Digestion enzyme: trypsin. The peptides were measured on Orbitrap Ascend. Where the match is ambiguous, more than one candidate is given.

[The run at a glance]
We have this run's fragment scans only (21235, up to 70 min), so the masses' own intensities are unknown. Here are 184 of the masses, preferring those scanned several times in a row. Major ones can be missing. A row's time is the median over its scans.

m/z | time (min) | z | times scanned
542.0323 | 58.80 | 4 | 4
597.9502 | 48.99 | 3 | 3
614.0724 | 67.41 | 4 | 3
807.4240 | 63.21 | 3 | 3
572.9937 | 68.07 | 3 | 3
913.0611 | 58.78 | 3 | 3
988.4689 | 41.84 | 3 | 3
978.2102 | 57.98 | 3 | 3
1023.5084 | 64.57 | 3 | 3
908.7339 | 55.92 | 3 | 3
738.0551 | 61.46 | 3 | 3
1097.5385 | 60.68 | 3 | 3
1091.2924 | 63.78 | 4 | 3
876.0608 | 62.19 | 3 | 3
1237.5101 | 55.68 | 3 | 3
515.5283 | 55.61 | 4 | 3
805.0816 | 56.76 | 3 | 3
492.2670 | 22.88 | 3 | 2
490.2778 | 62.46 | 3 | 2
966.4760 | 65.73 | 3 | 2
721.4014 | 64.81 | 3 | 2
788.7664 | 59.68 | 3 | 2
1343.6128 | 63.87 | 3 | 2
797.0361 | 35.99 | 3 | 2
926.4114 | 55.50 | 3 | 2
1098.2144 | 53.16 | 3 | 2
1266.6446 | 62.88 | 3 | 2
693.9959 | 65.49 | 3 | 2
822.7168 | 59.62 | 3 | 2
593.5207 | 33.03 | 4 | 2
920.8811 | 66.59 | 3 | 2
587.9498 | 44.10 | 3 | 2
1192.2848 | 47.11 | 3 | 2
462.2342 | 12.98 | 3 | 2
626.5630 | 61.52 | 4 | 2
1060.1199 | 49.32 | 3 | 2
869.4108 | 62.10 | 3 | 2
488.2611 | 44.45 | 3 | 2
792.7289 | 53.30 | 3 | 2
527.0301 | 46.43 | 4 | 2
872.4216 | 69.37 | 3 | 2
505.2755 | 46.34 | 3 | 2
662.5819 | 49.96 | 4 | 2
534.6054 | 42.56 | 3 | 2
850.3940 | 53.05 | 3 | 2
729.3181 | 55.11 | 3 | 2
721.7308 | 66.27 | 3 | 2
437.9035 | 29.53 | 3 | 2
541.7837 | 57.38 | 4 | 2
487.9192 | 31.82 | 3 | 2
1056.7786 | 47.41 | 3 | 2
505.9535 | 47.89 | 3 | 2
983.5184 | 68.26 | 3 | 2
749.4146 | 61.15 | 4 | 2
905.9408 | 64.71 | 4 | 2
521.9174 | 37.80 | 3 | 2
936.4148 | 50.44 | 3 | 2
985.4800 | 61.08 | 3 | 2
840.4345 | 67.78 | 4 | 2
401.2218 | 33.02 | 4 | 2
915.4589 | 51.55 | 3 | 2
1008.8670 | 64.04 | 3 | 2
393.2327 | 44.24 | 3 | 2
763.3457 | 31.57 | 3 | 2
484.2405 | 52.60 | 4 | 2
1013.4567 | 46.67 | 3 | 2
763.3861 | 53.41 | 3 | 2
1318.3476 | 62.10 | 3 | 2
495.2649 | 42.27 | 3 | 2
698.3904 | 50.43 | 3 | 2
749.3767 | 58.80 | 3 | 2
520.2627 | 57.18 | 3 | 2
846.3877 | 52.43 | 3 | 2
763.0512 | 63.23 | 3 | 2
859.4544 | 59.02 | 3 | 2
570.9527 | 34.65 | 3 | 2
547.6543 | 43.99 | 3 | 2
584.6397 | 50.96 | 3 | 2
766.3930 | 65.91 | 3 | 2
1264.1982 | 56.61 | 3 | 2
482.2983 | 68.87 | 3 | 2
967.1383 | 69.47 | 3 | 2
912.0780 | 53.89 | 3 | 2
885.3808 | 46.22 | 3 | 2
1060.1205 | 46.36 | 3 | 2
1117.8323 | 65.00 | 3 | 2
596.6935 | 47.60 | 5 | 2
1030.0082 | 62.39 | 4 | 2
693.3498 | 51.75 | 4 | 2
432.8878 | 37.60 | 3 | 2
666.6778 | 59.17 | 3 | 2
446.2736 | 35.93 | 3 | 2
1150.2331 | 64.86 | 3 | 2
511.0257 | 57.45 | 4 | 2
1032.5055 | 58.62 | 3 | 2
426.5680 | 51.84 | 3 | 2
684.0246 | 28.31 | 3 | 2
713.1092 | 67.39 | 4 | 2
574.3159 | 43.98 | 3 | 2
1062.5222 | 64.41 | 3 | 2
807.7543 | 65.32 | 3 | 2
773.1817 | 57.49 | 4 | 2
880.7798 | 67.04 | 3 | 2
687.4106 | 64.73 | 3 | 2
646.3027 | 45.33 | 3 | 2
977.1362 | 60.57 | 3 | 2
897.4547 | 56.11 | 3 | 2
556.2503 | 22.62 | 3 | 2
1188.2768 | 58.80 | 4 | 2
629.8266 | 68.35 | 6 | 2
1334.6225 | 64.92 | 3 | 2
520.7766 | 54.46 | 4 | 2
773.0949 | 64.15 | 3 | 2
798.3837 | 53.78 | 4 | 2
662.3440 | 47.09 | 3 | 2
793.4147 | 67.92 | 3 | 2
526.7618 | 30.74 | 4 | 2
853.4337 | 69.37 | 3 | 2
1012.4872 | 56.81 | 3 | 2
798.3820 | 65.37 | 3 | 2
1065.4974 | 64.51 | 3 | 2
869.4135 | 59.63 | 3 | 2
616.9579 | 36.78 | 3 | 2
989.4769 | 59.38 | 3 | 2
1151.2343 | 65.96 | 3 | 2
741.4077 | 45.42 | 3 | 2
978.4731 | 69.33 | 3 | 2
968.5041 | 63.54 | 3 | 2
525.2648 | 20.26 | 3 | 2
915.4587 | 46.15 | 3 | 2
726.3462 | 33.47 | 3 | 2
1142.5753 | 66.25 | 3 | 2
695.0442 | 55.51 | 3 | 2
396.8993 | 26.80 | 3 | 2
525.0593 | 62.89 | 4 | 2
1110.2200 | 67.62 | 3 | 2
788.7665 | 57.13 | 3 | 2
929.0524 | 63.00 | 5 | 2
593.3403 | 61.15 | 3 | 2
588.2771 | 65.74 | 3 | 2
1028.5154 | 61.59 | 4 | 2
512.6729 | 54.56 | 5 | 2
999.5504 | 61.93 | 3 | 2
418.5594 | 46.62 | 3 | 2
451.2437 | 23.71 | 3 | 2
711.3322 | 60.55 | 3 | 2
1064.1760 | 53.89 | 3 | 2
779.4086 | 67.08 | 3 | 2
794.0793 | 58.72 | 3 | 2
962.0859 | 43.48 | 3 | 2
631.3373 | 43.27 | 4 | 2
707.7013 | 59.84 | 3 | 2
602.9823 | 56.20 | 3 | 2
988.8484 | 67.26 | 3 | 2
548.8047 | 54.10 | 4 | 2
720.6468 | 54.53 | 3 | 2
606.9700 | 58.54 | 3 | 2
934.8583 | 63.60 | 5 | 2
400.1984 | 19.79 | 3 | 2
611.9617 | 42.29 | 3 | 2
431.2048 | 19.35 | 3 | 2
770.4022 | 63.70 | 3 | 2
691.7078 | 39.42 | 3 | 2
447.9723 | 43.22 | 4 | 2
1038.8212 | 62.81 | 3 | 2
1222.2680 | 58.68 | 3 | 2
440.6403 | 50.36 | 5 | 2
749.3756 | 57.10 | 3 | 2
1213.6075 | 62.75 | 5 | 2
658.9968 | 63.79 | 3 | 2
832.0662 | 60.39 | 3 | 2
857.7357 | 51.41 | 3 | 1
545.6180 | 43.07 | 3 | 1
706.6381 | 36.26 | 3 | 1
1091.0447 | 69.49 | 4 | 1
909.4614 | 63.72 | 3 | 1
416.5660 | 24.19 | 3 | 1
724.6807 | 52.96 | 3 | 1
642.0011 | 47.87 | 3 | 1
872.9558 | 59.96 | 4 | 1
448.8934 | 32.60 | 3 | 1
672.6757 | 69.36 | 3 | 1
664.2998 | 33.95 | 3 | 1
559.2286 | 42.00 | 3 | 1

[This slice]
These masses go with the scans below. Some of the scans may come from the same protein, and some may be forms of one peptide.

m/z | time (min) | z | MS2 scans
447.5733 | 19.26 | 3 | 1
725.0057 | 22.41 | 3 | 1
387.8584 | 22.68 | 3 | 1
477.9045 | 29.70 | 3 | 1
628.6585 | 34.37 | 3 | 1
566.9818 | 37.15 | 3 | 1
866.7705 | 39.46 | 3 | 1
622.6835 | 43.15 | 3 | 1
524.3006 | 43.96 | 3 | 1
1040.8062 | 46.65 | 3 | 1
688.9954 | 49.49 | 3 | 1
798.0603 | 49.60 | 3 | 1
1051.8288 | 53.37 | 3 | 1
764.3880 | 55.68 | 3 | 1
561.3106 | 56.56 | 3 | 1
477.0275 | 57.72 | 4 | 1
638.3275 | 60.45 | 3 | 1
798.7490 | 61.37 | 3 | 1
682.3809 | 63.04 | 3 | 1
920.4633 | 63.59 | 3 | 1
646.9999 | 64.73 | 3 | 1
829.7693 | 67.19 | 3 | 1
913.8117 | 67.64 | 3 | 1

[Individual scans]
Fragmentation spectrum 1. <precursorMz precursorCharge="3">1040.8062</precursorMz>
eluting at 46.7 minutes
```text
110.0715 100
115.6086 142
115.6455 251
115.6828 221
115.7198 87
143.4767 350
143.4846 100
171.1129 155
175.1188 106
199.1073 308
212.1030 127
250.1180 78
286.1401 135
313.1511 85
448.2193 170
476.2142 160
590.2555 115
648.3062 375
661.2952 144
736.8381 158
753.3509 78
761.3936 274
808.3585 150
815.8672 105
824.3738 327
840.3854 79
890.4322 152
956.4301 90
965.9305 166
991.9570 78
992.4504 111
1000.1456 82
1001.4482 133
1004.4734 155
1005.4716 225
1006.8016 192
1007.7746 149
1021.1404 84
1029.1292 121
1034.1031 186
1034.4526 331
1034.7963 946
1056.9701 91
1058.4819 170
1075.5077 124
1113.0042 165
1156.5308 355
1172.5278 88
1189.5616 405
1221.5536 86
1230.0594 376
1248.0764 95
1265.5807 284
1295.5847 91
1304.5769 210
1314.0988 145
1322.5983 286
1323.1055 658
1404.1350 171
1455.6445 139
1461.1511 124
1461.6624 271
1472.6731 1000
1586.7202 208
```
Sequence: TPNYNAFSLEATSHNPADNANELGSQSNR isolated at M+1, 99%
Ion assignments: y1 (175.1188), y6 (648.3062), y7 (761.3936), y8 (890.4322), y9 (1004.4734), y10 (1075.5077), y11 (1189.5616), y12 (1304.5769), y14 (1472.6731), y14²⁺ (736.8381), y15 (1586.7202), y18²⁺ (956.4301), y19²⁺ (991.9570), y21²⁺ (1113.0042), y22²⁺ (1156.5308), y23²⁺ (1230.0594), y24²⁺ (1265.5807), y25²⁺ (1322.5983), y26²⁺ (1404.1350), y27²⁺ (1461.1511), b2 (199.1073), b3 (313.1511), b4 (476.2142), b5 (590.2555), b6 (661.2952), b7 (808.3585), b15²⁺ (824.3738), b18²⁺ (965.9305), b20²⁺ (1058.4819), y11-NH3 (1172.5278), y14-NH3 (1455.6445), y23-NH3²⁺ (1221.5536), y25-NH3²⁺ (1314.0988), b15-NH3²⁺ (815.8672), a2 (171.1129), a4 (448.2193), prec-NH3³⁺ (1034.7963), internal PN (212.1030), imm H (110.0715), y19²⁺ iso1 (992.4504), y9 iso1 (1005.4716), y25²⁺ iso1 (1323.1055), y27²⁺ iso1 (1461.6624)

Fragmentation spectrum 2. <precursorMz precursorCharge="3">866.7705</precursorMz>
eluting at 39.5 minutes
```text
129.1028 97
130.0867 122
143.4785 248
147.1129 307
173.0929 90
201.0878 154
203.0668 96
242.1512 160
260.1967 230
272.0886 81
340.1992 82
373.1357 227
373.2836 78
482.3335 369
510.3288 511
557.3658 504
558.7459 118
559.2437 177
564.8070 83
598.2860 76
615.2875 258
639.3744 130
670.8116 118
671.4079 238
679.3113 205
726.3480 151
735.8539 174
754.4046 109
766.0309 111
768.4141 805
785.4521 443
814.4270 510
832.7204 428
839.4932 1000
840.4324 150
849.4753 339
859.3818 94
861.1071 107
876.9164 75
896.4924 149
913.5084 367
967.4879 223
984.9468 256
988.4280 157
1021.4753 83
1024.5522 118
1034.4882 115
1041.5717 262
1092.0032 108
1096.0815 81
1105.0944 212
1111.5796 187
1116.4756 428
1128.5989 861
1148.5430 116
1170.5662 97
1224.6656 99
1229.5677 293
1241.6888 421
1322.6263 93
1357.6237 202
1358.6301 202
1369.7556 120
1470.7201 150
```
Sequence: SDSTPNKEEQLQLSQQNNPSLIK, 99%
Ion assignments: y1 (147.1129), y2 (260.1967), y3 (373.2836), y5 (557.3658), y6 (671.4079), y7 (785.4521), y8 (913.5084), y9 (1041.5717), y10 (1128.5989), y10²⁺ (564.8070), y11 (1241.6888), y12 (1369.7556), b2 (203.0668), b8 (859.3818), b9 (988.4280), b10 (1116.4756), b10²⁺ (558.7459), b11 (1229.5677), b11²⁺ (615.2875), b12 (1357.6237), b12²⁺ (679.3113), b13 (1470.7201), b13²⁺ (735.8539), b18²⁺ (1021.4753), y1-H2O (129.1028), y1-NH3 (130.0867), y8-NH3 (896.4924), y9-NH3 (1024.5522), y10-NH3 (1111.5796), y11-NH3 (1224.6656), y19-NH3²⁺ (1096.0815), b3-H2O (272.0886), b4-H2O (373.1357), b12-NH3²⁺ (670.8116), prec-NH3³⁺ (861.1071), internal QL (242.1512), internal PNK (340.1992), internal PNKEE (598.2860), internal PNKEEQ (726.3480), b12 iso1 (1358.6301)

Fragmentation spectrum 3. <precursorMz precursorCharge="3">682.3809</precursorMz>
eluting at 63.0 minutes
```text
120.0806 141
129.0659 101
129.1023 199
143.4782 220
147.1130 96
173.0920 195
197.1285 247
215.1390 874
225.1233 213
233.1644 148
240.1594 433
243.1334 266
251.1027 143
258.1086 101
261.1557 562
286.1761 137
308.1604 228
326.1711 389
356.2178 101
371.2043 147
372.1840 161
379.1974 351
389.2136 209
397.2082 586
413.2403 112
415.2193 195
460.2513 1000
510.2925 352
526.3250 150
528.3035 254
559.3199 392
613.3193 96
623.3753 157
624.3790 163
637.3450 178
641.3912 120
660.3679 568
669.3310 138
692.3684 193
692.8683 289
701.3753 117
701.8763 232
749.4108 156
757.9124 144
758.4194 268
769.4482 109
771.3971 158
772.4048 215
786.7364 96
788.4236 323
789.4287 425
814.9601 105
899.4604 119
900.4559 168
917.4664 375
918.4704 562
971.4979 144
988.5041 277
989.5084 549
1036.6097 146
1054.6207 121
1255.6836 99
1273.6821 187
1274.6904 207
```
Sequence: KTPSLLEPQEIM(+15.99)SVVLNK isolated at M+3, 45%
Ion assignments: y1 (147.1130), y2 (261.1557), y11 (1273.6821), y11²⁺ (637.3450), y12²⁺ (701.8763), y13²⁺ (758.4194), y14²⁺ (814.9601), b7 (769.4482), b12²⁺ (692.3684), y1-H2O (129.1023), y6-H2O (641.3912), y7-H2O (788.4236), y7-NH3 (789.4287), y11-H2O (1255.6836), y12-H2O²⁺ (692.8683), y13-H2O²⁺ (749.4108), b4-NH3 (397.2082), b5-NH3 (510.2925), b6-NH3 (623.3753), internal SVV (286.1761), internal LLE (356.2178), b6-NH3 iso1 (624.3790), y11 iso1 (1274.6904)

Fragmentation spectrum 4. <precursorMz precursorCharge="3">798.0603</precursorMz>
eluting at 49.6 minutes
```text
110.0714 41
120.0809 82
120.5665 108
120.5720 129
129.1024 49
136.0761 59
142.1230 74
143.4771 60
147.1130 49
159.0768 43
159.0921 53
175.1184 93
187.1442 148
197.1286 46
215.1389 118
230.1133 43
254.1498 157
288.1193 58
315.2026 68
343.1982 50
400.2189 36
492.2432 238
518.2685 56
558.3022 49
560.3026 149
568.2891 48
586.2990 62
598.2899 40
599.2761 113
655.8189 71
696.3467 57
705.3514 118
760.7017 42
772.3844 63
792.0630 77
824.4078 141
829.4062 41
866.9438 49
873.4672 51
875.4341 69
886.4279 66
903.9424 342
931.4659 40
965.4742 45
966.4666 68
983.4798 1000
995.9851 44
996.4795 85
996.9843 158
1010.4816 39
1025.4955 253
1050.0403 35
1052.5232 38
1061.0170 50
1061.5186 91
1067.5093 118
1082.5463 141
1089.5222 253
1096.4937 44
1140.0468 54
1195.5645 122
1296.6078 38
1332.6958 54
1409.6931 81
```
Sequence: LTGAGWGGC(+57.02)TVHLVPGGPN(+0.98)GNIEK, 98%
Ion assignments: y1 (147.1130), y5 (560.3026), y7 (772.3844), y8 (829.4062), y9 (886.4279), y10 (983.4798), y10²⁺ (492.2432), y11 (1082.5463), y13 (1332.6958), y17²⁺ (875.4341), y18²⁺ (903.9424), y19²⁺ (996.9843), y20²⁺ (1025.4955), y21²⁺ (1061.0170), y22²⁺ (1089.5222), y23²⁺ (1140.0468), b2 (215.1389), b4 (343.1982), b5 (400.2189), b6 (586.2990), b12²⁺ (599.2761), b13²⁺ (655.8189), b14 (1409.6931), b14²⁺ (705.3514), y1-H2O (129.1024), y10-H2O (965.4742), b2-H2O (197.1286), b3-H2O (254.1498), b6-H2O (568.2891), b14-H2O²⁺ (696.3467), a2 (187.1442), a4 (315.2026), a6 (558.3022), prec-H2O³⁺ (792.0630), internal TG (159.0768), internal TGA (230.1133), imm H (110.0714), imm W (159.0921), y21²⁺ iso1 (1061.5186)

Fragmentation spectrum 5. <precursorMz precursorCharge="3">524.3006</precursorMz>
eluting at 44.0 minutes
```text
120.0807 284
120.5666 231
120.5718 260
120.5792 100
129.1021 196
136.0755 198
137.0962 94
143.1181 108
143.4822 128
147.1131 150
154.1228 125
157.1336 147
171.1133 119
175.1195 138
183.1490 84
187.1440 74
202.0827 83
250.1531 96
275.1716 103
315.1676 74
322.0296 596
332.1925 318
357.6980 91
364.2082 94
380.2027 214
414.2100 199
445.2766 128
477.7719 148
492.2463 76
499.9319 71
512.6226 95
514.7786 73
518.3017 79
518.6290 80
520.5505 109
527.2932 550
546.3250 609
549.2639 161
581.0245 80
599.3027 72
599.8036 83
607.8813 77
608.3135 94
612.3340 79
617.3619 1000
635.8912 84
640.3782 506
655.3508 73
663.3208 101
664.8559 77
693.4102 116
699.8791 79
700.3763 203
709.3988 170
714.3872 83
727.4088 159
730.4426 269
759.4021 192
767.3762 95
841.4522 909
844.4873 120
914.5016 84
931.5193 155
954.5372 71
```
Sequence: RQEILSNLATIGQK, 99%
Ion assignments: y1 (147.1131), y2 (275.1716), y3 (332.1925), y4 (445.2766), y5 (546.3250), y6 (617.3619), y7 (730.4426), y8 (844.4873), y9 (931.5193), b3 (414.2100), b4 (527.2932), b5 (640.3782), b6 (727.4088), b6²⁺ (364.2082), b7 (841.4522), b8 (954.5372), b8²⁺ (477.7719), y1-H2O (129.1021), y3-NH3 (315.1676), y9-NH3 (914.5016), b6-H2O (709.3988), prec-H2O³⁺ (518.3017), prec-NH3³⁺ (518.6290), internal IG-CO (143.1181), internal IG (171.1133), internal SN (202.0827)

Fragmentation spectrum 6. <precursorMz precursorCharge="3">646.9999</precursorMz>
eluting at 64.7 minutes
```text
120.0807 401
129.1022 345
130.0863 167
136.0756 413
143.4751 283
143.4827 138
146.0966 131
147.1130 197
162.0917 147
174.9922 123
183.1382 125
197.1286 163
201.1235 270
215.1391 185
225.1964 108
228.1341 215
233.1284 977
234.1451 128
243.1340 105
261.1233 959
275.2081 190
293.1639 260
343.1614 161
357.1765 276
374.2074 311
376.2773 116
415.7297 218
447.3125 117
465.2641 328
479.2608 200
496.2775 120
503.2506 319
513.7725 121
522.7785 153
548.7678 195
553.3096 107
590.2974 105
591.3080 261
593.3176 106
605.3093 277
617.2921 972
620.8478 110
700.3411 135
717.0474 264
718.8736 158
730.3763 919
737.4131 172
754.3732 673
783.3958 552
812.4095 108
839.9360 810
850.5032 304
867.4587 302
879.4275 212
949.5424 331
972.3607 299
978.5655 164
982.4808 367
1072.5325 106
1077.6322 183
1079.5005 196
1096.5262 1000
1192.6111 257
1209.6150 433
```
Sequence: (+26.02)-YAIENILNDLYNSDKK, 85%
Ion assignments: y1 (147.1130), y2 (275.2081), y5 (591.3080), y6 (754.3732), y7 (867.4587), y8 (982.4808), y9 (1096.5262), y9²⁺ (548.7678), y10 (1209.6150), y10²⁺ (605.3093), y12²⁺ (718.8736), y13²⁺ (783.3958), y14²⁺ (839.9360), b2 (261.1233), b3 (374.2074), b4 (503.2506), b5 (617.2921), b6 (730.3763), b9 (1072.5325), y1-H2O (129.1022), y1-NH3 (130.0863), y9-NH3 (1079.5005), a1 (162.0917), a2 (233.1284), internal IE-CO (215.1391), internal NI (228.1341), internal IE (243.1340), internal LND (343.1614), internal IEN (357.1765), imm Y (136.0756)

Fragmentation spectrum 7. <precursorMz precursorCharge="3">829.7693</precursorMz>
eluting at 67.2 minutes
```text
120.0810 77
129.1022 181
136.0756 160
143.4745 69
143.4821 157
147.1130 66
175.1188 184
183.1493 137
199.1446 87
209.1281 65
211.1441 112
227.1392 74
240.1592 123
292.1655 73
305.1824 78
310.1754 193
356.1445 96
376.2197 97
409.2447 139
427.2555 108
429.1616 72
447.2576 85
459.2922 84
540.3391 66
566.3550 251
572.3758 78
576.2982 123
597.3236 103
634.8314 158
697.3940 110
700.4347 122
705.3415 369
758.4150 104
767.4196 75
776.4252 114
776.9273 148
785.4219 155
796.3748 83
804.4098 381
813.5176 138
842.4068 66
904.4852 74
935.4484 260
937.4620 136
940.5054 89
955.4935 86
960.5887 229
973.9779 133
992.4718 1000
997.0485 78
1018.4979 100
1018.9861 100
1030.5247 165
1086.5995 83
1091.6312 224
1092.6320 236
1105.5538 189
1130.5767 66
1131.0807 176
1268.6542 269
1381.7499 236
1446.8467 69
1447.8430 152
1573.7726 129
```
Sequence: LAIELGIM(+15.99)VPGEDVESYIHEKK isolated at M+1, 50% / LAIELGIMVP(+15.99)GEDVESYIHEKK isolated at M+1, 5%
These differ only in where the modification sits.
Ion assignments, taking the likeliest candidate: y1 (147.1130), y7 (904.4852), y17²⁺ (973.9779), y18²⁺ (1030.5247), b4 (427.2555), b5 (540.3391), y1-H2O (129.1022), b4-H2O (409.2447), imm Y (136.0756)

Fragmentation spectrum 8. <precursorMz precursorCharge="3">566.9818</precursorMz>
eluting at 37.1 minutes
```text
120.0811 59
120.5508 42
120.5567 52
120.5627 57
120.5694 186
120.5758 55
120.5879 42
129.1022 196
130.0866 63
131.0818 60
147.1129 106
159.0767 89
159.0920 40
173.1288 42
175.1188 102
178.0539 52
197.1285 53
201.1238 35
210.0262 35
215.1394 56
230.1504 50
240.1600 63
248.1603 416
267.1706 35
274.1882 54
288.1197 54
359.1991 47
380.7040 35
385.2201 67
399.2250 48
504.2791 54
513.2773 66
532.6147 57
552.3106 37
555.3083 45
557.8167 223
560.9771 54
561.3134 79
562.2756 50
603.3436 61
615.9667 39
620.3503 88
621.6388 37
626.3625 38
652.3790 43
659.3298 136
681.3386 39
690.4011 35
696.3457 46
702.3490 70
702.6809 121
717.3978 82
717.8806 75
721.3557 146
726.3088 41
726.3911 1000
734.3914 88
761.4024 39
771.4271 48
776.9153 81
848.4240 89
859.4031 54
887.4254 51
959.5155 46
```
Sequence: RLDQIFVRPNPDTK, 85%
Ion assignments: y1 (147.1129), y2 (248.1603), b3 (385.2201), b4 (513.2773), b5 (626.3625), b10²⁺ (620.3503), b12²⁺ (726.3911), b13²⁺ (776.9153), y1-H2O (129.1022), y1-NH3 (130.0866), y2-H2O (230.1504), b12-NH3²⁺ (717.8806), prec-H2O³⁺ (560.9771), imm F (120.0811), prec-H2O³⁺ iso1 (561.3134)

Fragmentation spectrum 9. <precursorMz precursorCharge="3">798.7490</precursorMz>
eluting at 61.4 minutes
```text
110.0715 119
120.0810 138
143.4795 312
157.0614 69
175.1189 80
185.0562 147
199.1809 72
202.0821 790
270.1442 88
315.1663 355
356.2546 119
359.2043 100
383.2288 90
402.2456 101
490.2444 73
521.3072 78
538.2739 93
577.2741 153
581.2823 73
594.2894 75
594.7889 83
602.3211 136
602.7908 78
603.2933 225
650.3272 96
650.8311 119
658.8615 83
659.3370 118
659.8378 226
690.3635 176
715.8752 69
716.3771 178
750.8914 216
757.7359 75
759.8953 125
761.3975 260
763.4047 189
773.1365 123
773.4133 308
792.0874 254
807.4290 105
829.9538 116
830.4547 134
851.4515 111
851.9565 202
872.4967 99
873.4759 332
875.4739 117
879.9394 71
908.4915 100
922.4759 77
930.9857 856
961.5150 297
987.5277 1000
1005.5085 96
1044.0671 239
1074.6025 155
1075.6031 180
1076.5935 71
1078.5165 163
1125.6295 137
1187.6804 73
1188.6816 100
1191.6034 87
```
Sequence: unknown

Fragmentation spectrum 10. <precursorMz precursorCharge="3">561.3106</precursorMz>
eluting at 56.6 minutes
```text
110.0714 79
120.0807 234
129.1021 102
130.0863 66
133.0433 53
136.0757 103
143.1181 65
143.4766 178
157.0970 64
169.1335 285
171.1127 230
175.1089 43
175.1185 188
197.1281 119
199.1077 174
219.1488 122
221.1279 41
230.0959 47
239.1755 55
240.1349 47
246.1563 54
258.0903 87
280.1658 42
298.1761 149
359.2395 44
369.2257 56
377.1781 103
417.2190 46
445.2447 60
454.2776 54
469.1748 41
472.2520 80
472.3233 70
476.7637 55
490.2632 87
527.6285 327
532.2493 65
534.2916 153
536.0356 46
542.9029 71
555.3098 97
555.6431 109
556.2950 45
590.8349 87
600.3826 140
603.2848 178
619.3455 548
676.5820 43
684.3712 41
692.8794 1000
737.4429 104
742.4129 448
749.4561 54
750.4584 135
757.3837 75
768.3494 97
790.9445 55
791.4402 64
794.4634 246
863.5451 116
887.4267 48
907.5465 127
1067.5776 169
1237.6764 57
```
Sequence: TPVFGIC(+57.02)LGHQLIAR, 99%
Ion assignments: y1 (175.1185), y2 (246.1563), y3 (359.2395), y4 (472.3233), y5 (600.3826), y6 (737.4429), y6²⁺ (369.2257), y7 (794.4634), y8 (907.5465), y8²⁺ (454.2776), y9 (1067.5776), y9²⁺ (534.2916), y10²⁺ (590.8349), y11 (1237.6764), y11²⁺ (619.3455), y12²⁺ (692.8794), y13²⁺ (742.4129), y14²⁺ (790.9445), y14³⁺ (527.6285), b2 (199.1077), b3 (298.1761), b4 (445.2447), y12-NH3²⁺ (684.3712), b3-H2O (280.1658), a2 (171.1127), prec-H2O³⁺ (555.3098), internal PV-CO (169.1335), internal PV (197.1281), imm H (110.0714), imm F (120.0807), imm C(cam) (133.0433), prec-H2O³⁺ iso1 (555.6431), y14²⁺ iso1 (791.4402)

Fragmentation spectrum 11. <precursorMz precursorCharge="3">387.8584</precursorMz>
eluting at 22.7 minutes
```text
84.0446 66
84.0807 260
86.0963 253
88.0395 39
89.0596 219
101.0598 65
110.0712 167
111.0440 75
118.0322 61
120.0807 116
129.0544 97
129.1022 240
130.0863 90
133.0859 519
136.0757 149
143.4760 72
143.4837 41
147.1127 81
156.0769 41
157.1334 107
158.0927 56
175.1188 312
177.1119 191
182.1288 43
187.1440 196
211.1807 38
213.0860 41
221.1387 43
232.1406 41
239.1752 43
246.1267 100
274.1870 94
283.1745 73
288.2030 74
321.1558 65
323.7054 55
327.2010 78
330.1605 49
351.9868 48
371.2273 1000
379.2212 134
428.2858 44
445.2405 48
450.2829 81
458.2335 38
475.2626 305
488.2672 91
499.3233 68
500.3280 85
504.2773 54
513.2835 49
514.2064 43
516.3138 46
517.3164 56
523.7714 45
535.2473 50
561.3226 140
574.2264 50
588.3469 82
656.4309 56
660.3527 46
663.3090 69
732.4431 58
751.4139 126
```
Sequence: DGTHYLSNVR, 99%
Ion assignments: y1 (175.1188), y2 (274.1870), y4 (475.2626), y5 (588.3469), y6 (751.4139), y9²⁺ (523.7714), b5 (574.2264), y1-NH3 (158.0927), y4-NH3 (458.2335), a1 (88.0395), imm L/I (86.0963), imm H (110.0712), imm Y (136.0757)

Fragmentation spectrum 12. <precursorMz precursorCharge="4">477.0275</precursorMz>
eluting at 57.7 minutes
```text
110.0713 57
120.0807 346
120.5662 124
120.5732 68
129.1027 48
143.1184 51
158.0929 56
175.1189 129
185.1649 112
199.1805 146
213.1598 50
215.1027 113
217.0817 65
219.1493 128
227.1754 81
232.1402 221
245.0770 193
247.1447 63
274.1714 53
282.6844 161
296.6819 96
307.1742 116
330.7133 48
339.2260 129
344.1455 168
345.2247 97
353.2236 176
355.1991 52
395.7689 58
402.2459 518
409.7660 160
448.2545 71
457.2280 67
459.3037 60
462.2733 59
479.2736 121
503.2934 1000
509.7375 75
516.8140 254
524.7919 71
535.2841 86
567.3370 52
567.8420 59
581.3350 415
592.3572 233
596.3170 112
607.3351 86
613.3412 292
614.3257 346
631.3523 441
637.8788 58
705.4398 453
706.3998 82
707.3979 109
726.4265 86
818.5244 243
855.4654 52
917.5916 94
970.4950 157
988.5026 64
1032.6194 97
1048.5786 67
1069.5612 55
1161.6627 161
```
Sequence: KHNVLLIVDEIQTGIGR, 99%
Ion assignments: y1 (175.1189), y2 (232.1402), y3 (345.2247), y4 (402.2459), y5 (503.2934), y6 (631.3523), y9 (988.5026), b4 (479.2736), b5 (592.3572), b5²⁺ (296.6819), b6 (705.4398), b6²⁺ (353.2236), b7 (818.5244), b7²⁺ (409.7660), b8 (917.5916), b8²⁺ (459.3037), b9 (1032.6194), b9²⁺ (516.8140), b10 (1161.6627), b10²⁺ (581.3350), b11²⁺ (637.8788), y1-NH3 (158.0929), y6-H2O (613.3412), y6-NH3 (614.3257), y6-H2O²⁺ (307.1742), y7-H2O (726.4265), y8-H2O (855.4654), y9-H2O (970.4950), y10-H2O (1069.5612), y10-H2O²⁺ (535.2841), internal VL-CO (185.1649), internal LL-CO (199.1805), internal VL (213.1598), internal VD (215.1027), internal DE-CO (217.0817), internal LL (227.1754), internal DE (245.0770), internal VDE (344.1455), internal IVDE (457.2280), imm H (110.0713)

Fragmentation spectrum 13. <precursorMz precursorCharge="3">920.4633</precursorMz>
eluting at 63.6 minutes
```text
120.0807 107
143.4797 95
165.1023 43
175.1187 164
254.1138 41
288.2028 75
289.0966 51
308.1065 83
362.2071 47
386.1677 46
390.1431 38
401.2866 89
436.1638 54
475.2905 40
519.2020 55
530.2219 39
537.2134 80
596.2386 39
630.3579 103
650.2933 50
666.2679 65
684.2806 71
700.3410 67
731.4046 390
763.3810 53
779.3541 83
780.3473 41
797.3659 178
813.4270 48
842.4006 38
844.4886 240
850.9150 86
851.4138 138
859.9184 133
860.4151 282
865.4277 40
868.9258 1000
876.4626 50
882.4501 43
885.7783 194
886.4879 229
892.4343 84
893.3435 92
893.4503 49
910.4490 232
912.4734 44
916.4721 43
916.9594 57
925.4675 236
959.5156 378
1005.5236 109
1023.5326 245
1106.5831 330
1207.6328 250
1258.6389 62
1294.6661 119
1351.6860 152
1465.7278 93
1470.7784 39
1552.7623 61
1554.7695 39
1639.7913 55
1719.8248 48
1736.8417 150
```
Sequence: FC(+57.02)QTFILLPSSNGSTFDITNDIIR, 99%
Ion assignments: y1 (175.1187), y2 (288.2028), y3 (401.2866), y5 (630.3579), y6 (731.4046), y7 (844.4886), y8 (959.5156), y9 (1106.5831), y12 (1351.6860), y15 (1639.7913), y16 (1736.8417), y16²⁺ (868.9258), y17²⁺ (925.4675), b2 (308.1065), b3 (436.1638), b4 (537.2134), b5 (684.2806), b6 (797.3659), b7 (910.4490), b8 (1023.5326), y16-NH3 (1719.8248), y16-H2O²⁺ (859.9184), y16-NH3²⁺ (860.4151), y17-NH3²⁺ (916.9594), b4-H2O (519.2020), b5-H2O (666.2679), b6-H2O (779.3541), b7-H2O (892.4343), b8-H2O (1005.5236), a7 (882.4501), internal C(+57.02)Q (289.0966), internal TFI (362.2071), internal PSSN (386.1677), internal C(+57.02)QT (390.1431), internal TFIL (475.2905), internal PSSNGS (530.2219), imm F (120.0807)

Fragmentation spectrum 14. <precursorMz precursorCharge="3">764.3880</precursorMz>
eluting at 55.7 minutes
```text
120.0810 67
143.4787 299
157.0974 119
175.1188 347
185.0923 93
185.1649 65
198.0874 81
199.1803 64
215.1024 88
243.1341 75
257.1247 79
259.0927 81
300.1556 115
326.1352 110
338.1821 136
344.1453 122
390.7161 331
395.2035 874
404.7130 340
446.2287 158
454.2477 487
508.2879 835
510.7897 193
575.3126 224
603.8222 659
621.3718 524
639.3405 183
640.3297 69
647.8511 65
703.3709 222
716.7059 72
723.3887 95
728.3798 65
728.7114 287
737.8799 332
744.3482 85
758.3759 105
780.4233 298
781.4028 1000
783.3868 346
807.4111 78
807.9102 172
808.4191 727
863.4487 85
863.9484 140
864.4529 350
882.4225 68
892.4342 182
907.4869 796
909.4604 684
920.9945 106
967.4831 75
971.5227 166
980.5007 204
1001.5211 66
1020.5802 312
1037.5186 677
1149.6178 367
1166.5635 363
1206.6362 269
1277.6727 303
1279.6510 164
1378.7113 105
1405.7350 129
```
Sequence: unidentified

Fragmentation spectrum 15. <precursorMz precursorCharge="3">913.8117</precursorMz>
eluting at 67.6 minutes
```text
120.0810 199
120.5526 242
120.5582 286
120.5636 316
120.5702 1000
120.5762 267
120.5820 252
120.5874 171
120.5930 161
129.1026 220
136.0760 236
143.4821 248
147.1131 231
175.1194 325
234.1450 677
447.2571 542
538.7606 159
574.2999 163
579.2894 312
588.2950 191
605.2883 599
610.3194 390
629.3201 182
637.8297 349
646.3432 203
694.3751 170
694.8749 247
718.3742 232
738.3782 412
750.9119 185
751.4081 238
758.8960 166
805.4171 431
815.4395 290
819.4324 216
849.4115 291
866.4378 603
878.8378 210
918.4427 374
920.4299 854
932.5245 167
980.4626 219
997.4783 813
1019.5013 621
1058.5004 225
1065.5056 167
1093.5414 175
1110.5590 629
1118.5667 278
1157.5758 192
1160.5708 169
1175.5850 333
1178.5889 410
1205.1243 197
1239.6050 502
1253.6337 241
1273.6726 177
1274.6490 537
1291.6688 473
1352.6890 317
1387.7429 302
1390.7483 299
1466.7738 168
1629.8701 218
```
Sequence: YYHNNILGTVVLLELMQQYNVSK, 99%
Ion assignments: y1 (147.1131), y2 (234.1450), y4 (447.2571), y5 (610.3194), y6 (738.3782), y7 (866.4378), y8 (997.4783), y9 (1110.5590), y10 (1239.6050), y11 (1352.6890), b7 (918.4427), b9²⁺ (538.7606), b10 (1175.5850), b10²⁺ (588.2950), b11 (1274.6490), b11²⁺ (637.8297), b12 (1387.7429), b12²⁺ (694.3751), b13²⁺ (750.9119), b14 (1629.8701), b14²⁺ (815.4395), b21²⁺ (1253.6337), y1-H2O (129.1026), y7-NH3 (849.4115), y8-NH3 (980.4626), y9-NH3 (1093.5414), b9-H2O (1058.5004), b10-H2O (1157.5758), b10-H2O²⁺ (579.2894), b11-NH3²⁺ (629.3201), imm Y (136.0760), b12²⁺ iso1 (694.8749), b13²⁺ iso1 (751.4081)

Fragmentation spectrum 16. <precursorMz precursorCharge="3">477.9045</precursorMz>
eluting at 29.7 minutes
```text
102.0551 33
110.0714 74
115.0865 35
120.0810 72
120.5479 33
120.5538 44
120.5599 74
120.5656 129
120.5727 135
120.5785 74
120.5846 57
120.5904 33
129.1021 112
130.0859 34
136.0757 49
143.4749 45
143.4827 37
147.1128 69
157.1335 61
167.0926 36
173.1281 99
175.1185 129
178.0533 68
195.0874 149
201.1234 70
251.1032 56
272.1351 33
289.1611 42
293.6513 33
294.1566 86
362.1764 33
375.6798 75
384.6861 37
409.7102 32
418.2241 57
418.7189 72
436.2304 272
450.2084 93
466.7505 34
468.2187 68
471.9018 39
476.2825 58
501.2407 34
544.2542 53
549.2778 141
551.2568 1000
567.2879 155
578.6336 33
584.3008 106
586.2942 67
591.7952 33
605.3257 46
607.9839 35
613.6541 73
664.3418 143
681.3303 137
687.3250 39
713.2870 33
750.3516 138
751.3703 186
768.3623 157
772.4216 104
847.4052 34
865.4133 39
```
Sequence: GHVSSVNSIDFNR, 99%
Ion assignments: y1 (175.1185), y2 (289.1611), y3 (436.2304), y4 (551.2568), y5 (664.3418), y6 (751.3703), y7 (865.4133), b2 (195.0874), b3 (294.1566), b5 (468.2187), b6 (567.2879), b7 (681.3303), b8 (768.3623), b8²⁺ (384.6861), y2-NH3 (272.1351), y7-H2O (847.4052), b5-H2O (450.2084), b6-H2O (549.2778), b8-H2O (750.3516), b8-H2O²⁺ (375.6798), a2 (167.0926), prec-H2O³⁺ (471.9018), internal SI-CO (173.1281), internal SI (201.1234), imm H (110.0714), imm F (120.0810)

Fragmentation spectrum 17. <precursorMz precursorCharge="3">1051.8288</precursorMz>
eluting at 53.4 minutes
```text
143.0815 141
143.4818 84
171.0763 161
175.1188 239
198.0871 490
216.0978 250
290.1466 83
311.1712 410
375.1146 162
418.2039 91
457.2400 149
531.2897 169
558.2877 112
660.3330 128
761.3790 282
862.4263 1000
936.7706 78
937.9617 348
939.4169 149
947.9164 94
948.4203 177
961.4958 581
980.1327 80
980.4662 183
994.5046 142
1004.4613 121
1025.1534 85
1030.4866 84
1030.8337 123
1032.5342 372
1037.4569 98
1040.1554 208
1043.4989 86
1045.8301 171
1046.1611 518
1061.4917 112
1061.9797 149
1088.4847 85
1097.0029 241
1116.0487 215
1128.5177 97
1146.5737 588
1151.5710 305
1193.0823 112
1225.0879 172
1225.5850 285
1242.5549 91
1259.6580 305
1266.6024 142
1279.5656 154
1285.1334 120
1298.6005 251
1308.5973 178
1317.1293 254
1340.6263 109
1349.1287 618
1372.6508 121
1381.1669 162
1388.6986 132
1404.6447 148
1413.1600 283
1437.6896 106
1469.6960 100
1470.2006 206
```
Sequence: not identified

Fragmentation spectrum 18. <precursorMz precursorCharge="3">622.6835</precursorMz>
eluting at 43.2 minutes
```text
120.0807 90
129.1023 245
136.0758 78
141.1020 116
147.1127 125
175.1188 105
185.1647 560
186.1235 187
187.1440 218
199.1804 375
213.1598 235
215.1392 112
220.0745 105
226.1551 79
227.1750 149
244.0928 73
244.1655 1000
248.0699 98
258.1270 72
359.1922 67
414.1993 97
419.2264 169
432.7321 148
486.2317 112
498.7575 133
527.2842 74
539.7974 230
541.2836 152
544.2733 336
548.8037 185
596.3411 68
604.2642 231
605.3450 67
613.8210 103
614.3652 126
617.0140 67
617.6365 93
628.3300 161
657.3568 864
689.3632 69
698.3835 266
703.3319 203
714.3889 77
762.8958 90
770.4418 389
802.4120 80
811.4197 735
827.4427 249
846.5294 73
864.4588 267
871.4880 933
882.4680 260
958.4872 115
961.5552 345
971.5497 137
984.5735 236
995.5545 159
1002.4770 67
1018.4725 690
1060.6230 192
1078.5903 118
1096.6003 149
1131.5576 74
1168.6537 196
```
Sequence: VLNEKNPSITLINADPK, 99%
Ion assignments: y1 (147.1127), y2 (244.1655), y3 (359.1922), y5 (544.2733), y6 (657.3568), y7 (770.4418), y8 (871.4880), y9 (984.5735), y11 (1168.6537), y15²⁺ (827.4427), b2 (213.1598), b6 (698.3835), b8 (882.4680), b9 (995.5545), b10 (1096.6003), b10²⁺ (548.8037), b11²⁺ (605.3450), y1-H2O (129.1023), y2-H2O (226.1551), b8-H2O (864.4588), b8-H2O²⁺ (432.7321), b10-H2O (1078.5903), b10-H2O²⁺ (539.7974), b11-H2O²⁺ (596.3411), a2 (185.1647), internal IT-CO (187.1440), internal LI-CO (199.1804), internal IT (215.1392), internal LI (227.1750), internal NE (244.0928), internal INAD (414.1993), internal NEKN (486.2317)

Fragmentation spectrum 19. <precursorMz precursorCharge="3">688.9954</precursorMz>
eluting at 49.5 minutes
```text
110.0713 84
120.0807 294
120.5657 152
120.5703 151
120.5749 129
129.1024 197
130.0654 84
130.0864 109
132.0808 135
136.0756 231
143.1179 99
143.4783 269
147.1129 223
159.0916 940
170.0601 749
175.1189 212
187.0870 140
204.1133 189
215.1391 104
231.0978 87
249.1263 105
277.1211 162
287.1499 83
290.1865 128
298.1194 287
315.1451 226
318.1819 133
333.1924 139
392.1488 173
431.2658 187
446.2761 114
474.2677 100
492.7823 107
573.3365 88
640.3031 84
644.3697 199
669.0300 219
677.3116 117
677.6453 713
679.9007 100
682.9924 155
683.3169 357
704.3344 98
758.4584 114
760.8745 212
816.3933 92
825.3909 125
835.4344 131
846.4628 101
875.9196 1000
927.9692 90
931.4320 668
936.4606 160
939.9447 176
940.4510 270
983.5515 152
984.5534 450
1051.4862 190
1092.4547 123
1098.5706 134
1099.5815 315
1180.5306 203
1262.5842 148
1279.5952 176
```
Sequence: WQTELQVEDSC(+57.02)KDLWK, 99%
Ion assignments: y1 (147.1129), y2 (333.1924), y3 (446.2761), y7 (936.4606), y8 (1051.4862), y9 (1180.5306), y10 (1279.5952), y10²⁺ (640.3031), y11²⁺ (704.3344), y12²⁺ (760.8745), y13²⁺ (825.3909), y14²⁺ (875.9196), y15²⁺ (939.9447), b2 (315.1451), y1-H2O (129.1024), y1-NH3 (130.0864), y13-H2O²⁺ (816.3933), y15-NH3²⁺ (931.4320), b2-NH3 (298.1194), a2 (287.1499), prec-H2O³⁺ (682.9924), prec-NH3³⁺ (683.3169), internal TE (231.0978), imm W (159.0916), y15²⁺ iso1 (940.4510)

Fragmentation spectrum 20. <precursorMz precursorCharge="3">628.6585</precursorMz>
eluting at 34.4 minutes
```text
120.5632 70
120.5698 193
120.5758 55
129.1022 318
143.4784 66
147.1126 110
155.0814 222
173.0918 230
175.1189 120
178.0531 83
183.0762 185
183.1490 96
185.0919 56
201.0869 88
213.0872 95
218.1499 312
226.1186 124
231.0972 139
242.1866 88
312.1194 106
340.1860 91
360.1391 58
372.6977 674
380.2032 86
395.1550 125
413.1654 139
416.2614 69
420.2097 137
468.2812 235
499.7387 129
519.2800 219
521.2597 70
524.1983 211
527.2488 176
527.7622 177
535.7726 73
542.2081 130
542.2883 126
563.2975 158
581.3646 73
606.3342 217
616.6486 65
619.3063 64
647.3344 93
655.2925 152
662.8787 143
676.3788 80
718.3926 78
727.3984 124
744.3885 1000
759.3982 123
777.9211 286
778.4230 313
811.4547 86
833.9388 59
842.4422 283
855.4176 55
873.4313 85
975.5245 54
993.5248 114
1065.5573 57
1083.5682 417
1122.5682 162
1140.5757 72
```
Sequence: EAETEIKPIEPQVSDAK, 99%
Ion assignments: y1 (147.1126), y2 (218.1499), y4 (420.2097), y5 (519.2800), y6 (647.3344), y7 (744.3885), y7²⁺ (372.6977), y8 (873.4313), y10 (1083.5682), y10²⁺ (542.2883), y11²⁺ (606.3342), y12²⁺ (662.8787), y13²⁺ (727.3984), y14²⁺ (777.9211), y15²⁺ (842.4422), b2 (201.0869), b10 (1140.5757), y1-H2O (129.1022), y8-H2O (855.4176), y10-H2O (1065.5573), y13-H2O²⁺ (718.3926), b2-H2O (183.0762), b3-H2O (312.1194), b4-H2O (413.1654), b5-H2O (542.2081), b6-H2O (655.2925), b9-H2O (993.5248), b10-H2O (1122.5682), a2 (173.0918), internal ET-H2O (213.0872), internal PQ (226.1186), internal ET (231.0972), internal IK (242.1866), internal PIE (340.1860), internal ETE (360.1391), internal EIKP (468.2812), internal PQVSD (527.2488), y14²⁺ iso1 (778.4230)

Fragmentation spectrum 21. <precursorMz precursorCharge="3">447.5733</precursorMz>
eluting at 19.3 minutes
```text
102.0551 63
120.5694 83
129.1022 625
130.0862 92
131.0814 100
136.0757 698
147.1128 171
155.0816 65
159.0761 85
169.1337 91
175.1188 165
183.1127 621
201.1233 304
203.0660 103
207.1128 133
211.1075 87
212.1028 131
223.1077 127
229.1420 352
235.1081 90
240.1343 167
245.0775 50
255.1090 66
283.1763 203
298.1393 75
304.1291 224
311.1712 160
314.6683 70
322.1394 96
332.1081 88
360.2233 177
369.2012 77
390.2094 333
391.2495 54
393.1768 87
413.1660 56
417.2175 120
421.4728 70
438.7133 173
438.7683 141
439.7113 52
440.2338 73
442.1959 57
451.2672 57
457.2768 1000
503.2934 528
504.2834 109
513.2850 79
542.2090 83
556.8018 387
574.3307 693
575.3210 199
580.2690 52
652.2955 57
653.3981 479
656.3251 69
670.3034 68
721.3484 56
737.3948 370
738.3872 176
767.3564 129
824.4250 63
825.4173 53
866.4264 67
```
Sequence: EVSDEKPVPGGVK, 99%
Ion assignments: y1 (147.1128), y4 (360.2233), y5 (457.2768), y5²⁺ (229.1420), y7 (653.3981), y8²⁺ (391.2495), y10²⁺ (513.2850), y11²⁺ (556.8018), y1-H2O (129.1022), y1-NH3 (130.0862), y10-H2O²⁺ (504.2834), b2-H2O (211.1075), b3-H2O (298.1393), b4-H2O (413.1660), b5-H2O (542.2090), b6-H2O (670.3034), b7-H2O (767.3564), b8-H2O (866.4264), a1 (102.0551), a2 (201.1233), internal PGG (212.1028), internal VPGG (311.1712), internal SDE (332.1081)

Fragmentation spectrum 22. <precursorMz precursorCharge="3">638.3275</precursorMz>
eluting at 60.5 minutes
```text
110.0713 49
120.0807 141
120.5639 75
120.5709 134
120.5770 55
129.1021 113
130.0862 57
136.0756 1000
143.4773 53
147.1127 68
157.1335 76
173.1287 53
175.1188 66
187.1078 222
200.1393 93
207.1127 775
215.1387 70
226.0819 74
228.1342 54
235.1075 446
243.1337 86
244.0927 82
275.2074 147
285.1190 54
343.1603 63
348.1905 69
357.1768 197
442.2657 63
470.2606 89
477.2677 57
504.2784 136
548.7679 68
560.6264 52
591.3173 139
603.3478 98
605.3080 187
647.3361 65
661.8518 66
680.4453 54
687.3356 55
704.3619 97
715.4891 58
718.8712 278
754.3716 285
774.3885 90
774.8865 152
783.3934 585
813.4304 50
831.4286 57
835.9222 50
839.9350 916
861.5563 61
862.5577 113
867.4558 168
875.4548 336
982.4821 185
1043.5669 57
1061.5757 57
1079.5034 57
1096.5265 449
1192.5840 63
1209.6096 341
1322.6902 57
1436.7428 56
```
Against scan 6, the neutral mass is about 26.02 Da lighter. The peaks in common include scan 6's y8, y9, y9²⁺, y10, y10²⁺, y12²⁺, y13²⁺ and y14²⁺. Moved by the same mass: that scan's b2 to 235.1075, b3 to 348.1905, b6 to 704.3619.
Sequence: YAIENILNDLYNSDKK, 99%
Ion assignments: y1 (147.1127), y2 (275.2074), y4 (477.2677), y6 (754.3716), y7 (867.4558), y8 (982.4821), y9 (1096.5265), y9²⁺ (548.7679), y10 (1209.6096), y10²⁺ (605.3080), y11 (1322.6902), y11²⁺ (661.8518), y12 (1436.7428), y12²⁺ (718.8712), y13²⁺ (783.3934), y14²⁺ (839.9350), y15²⁺ (875.4548), b2 (235.1075), b3 (348.1905), b6 (704.3619), y1-H2O (129.1021), y1-NH3 (130.0862), y3-NH3²⁺ (187.1078), y9-NH3 (1079.5034), y10-NH3 (1192.5840), y13-H2O²⁺ (774.3885), y13-NH3²⁺ (774.8865), y14-NH3²⁺ (831.4286), b6-NH3 (687.3356), a2 (207.1127), internal NI-CO (200.1393), internal IE-CO (215.1387), internal EN-H2O (226.0819), internal NI (228.1342), internal IE (243.1337), internal EN (244.0927), internal LND (343.1603), internal IEN (357.1768), internal IENI (470.2606), imm Y (136.0756)

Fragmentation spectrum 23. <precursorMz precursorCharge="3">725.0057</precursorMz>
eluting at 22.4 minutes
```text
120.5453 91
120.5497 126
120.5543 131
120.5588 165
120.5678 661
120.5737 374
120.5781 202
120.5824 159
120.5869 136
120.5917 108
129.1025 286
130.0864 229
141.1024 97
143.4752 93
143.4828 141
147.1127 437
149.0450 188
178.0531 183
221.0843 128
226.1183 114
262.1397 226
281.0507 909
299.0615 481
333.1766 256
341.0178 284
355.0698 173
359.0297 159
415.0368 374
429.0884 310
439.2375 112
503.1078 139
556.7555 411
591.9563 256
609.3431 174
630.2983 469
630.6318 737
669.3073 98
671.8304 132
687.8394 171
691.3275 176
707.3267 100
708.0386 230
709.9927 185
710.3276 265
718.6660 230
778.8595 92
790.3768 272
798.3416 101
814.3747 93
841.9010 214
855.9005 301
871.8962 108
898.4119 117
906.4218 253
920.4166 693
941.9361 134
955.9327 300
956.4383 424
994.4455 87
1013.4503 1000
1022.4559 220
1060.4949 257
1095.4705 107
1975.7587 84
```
Sequence: KYNFPENNTWATLM(+15.99)NE(+57.02)K, 35%
Ion assignments: y1 (147.1127), y2 (333.1766), y5 (707.3267), b13²⁺ (790.3768), y1-H2O (129.1025), y1-NH3 (130.0864)

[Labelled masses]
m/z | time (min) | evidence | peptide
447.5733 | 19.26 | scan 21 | EVSDEKPVPGGVK
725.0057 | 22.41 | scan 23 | KYNFPENNTWATLM(+15.99)NE(+57.02)K (only a guess)
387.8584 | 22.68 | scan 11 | DGTHYLSNVR
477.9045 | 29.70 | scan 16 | GHVSSVNSIDFNR
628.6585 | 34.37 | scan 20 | EAETEIKPIEPQVSDAK
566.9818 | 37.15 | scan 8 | RLDQIFVRPNPDTK
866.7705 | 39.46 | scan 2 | SDSTPNKEEQLQLSQQNNPSLIK
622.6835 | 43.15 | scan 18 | VLNEKNPSITLINADPK
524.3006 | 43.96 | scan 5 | RQEILSNLATIGQK
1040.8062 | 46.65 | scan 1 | TPNYNAFSLEATSHNPADNANELGSQSNR isolated at M+1
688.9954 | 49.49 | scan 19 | WQTELQVEDSC(+57.02)KDLWK
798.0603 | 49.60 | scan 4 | LTGAGWGGC(+57.02)TVHLVPGGPN(+0.98)GNIEK
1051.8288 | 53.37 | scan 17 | unknown
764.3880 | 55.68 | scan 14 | unknown
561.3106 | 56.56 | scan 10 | TPVFGIC(+57.02)LGHQLIAR
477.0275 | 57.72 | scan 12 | KHNVLLIVDEIQTGIGR
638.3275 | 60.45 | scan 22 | YAIENILNDLYNSDKK
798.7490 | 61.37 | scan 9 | unknown
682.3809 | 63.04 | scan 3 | KTPSLLEPQEIM(+15.99)SVVLNK isolated at M+3 (only a guess)
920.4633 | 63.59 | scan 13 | FC(+57.02)QTFILLPSSNGSTFDITNDIIR
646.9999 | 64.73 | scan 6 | (+26.02)-YAIENILNDLYNSDKK
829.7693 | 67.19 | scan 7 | LAIELGIM(+15.99)VPGEDVESYIHEKK isolated at M+1 (uncertain)
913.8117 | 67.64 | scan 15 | YYHNNILGTVVLLELMQQYNVSK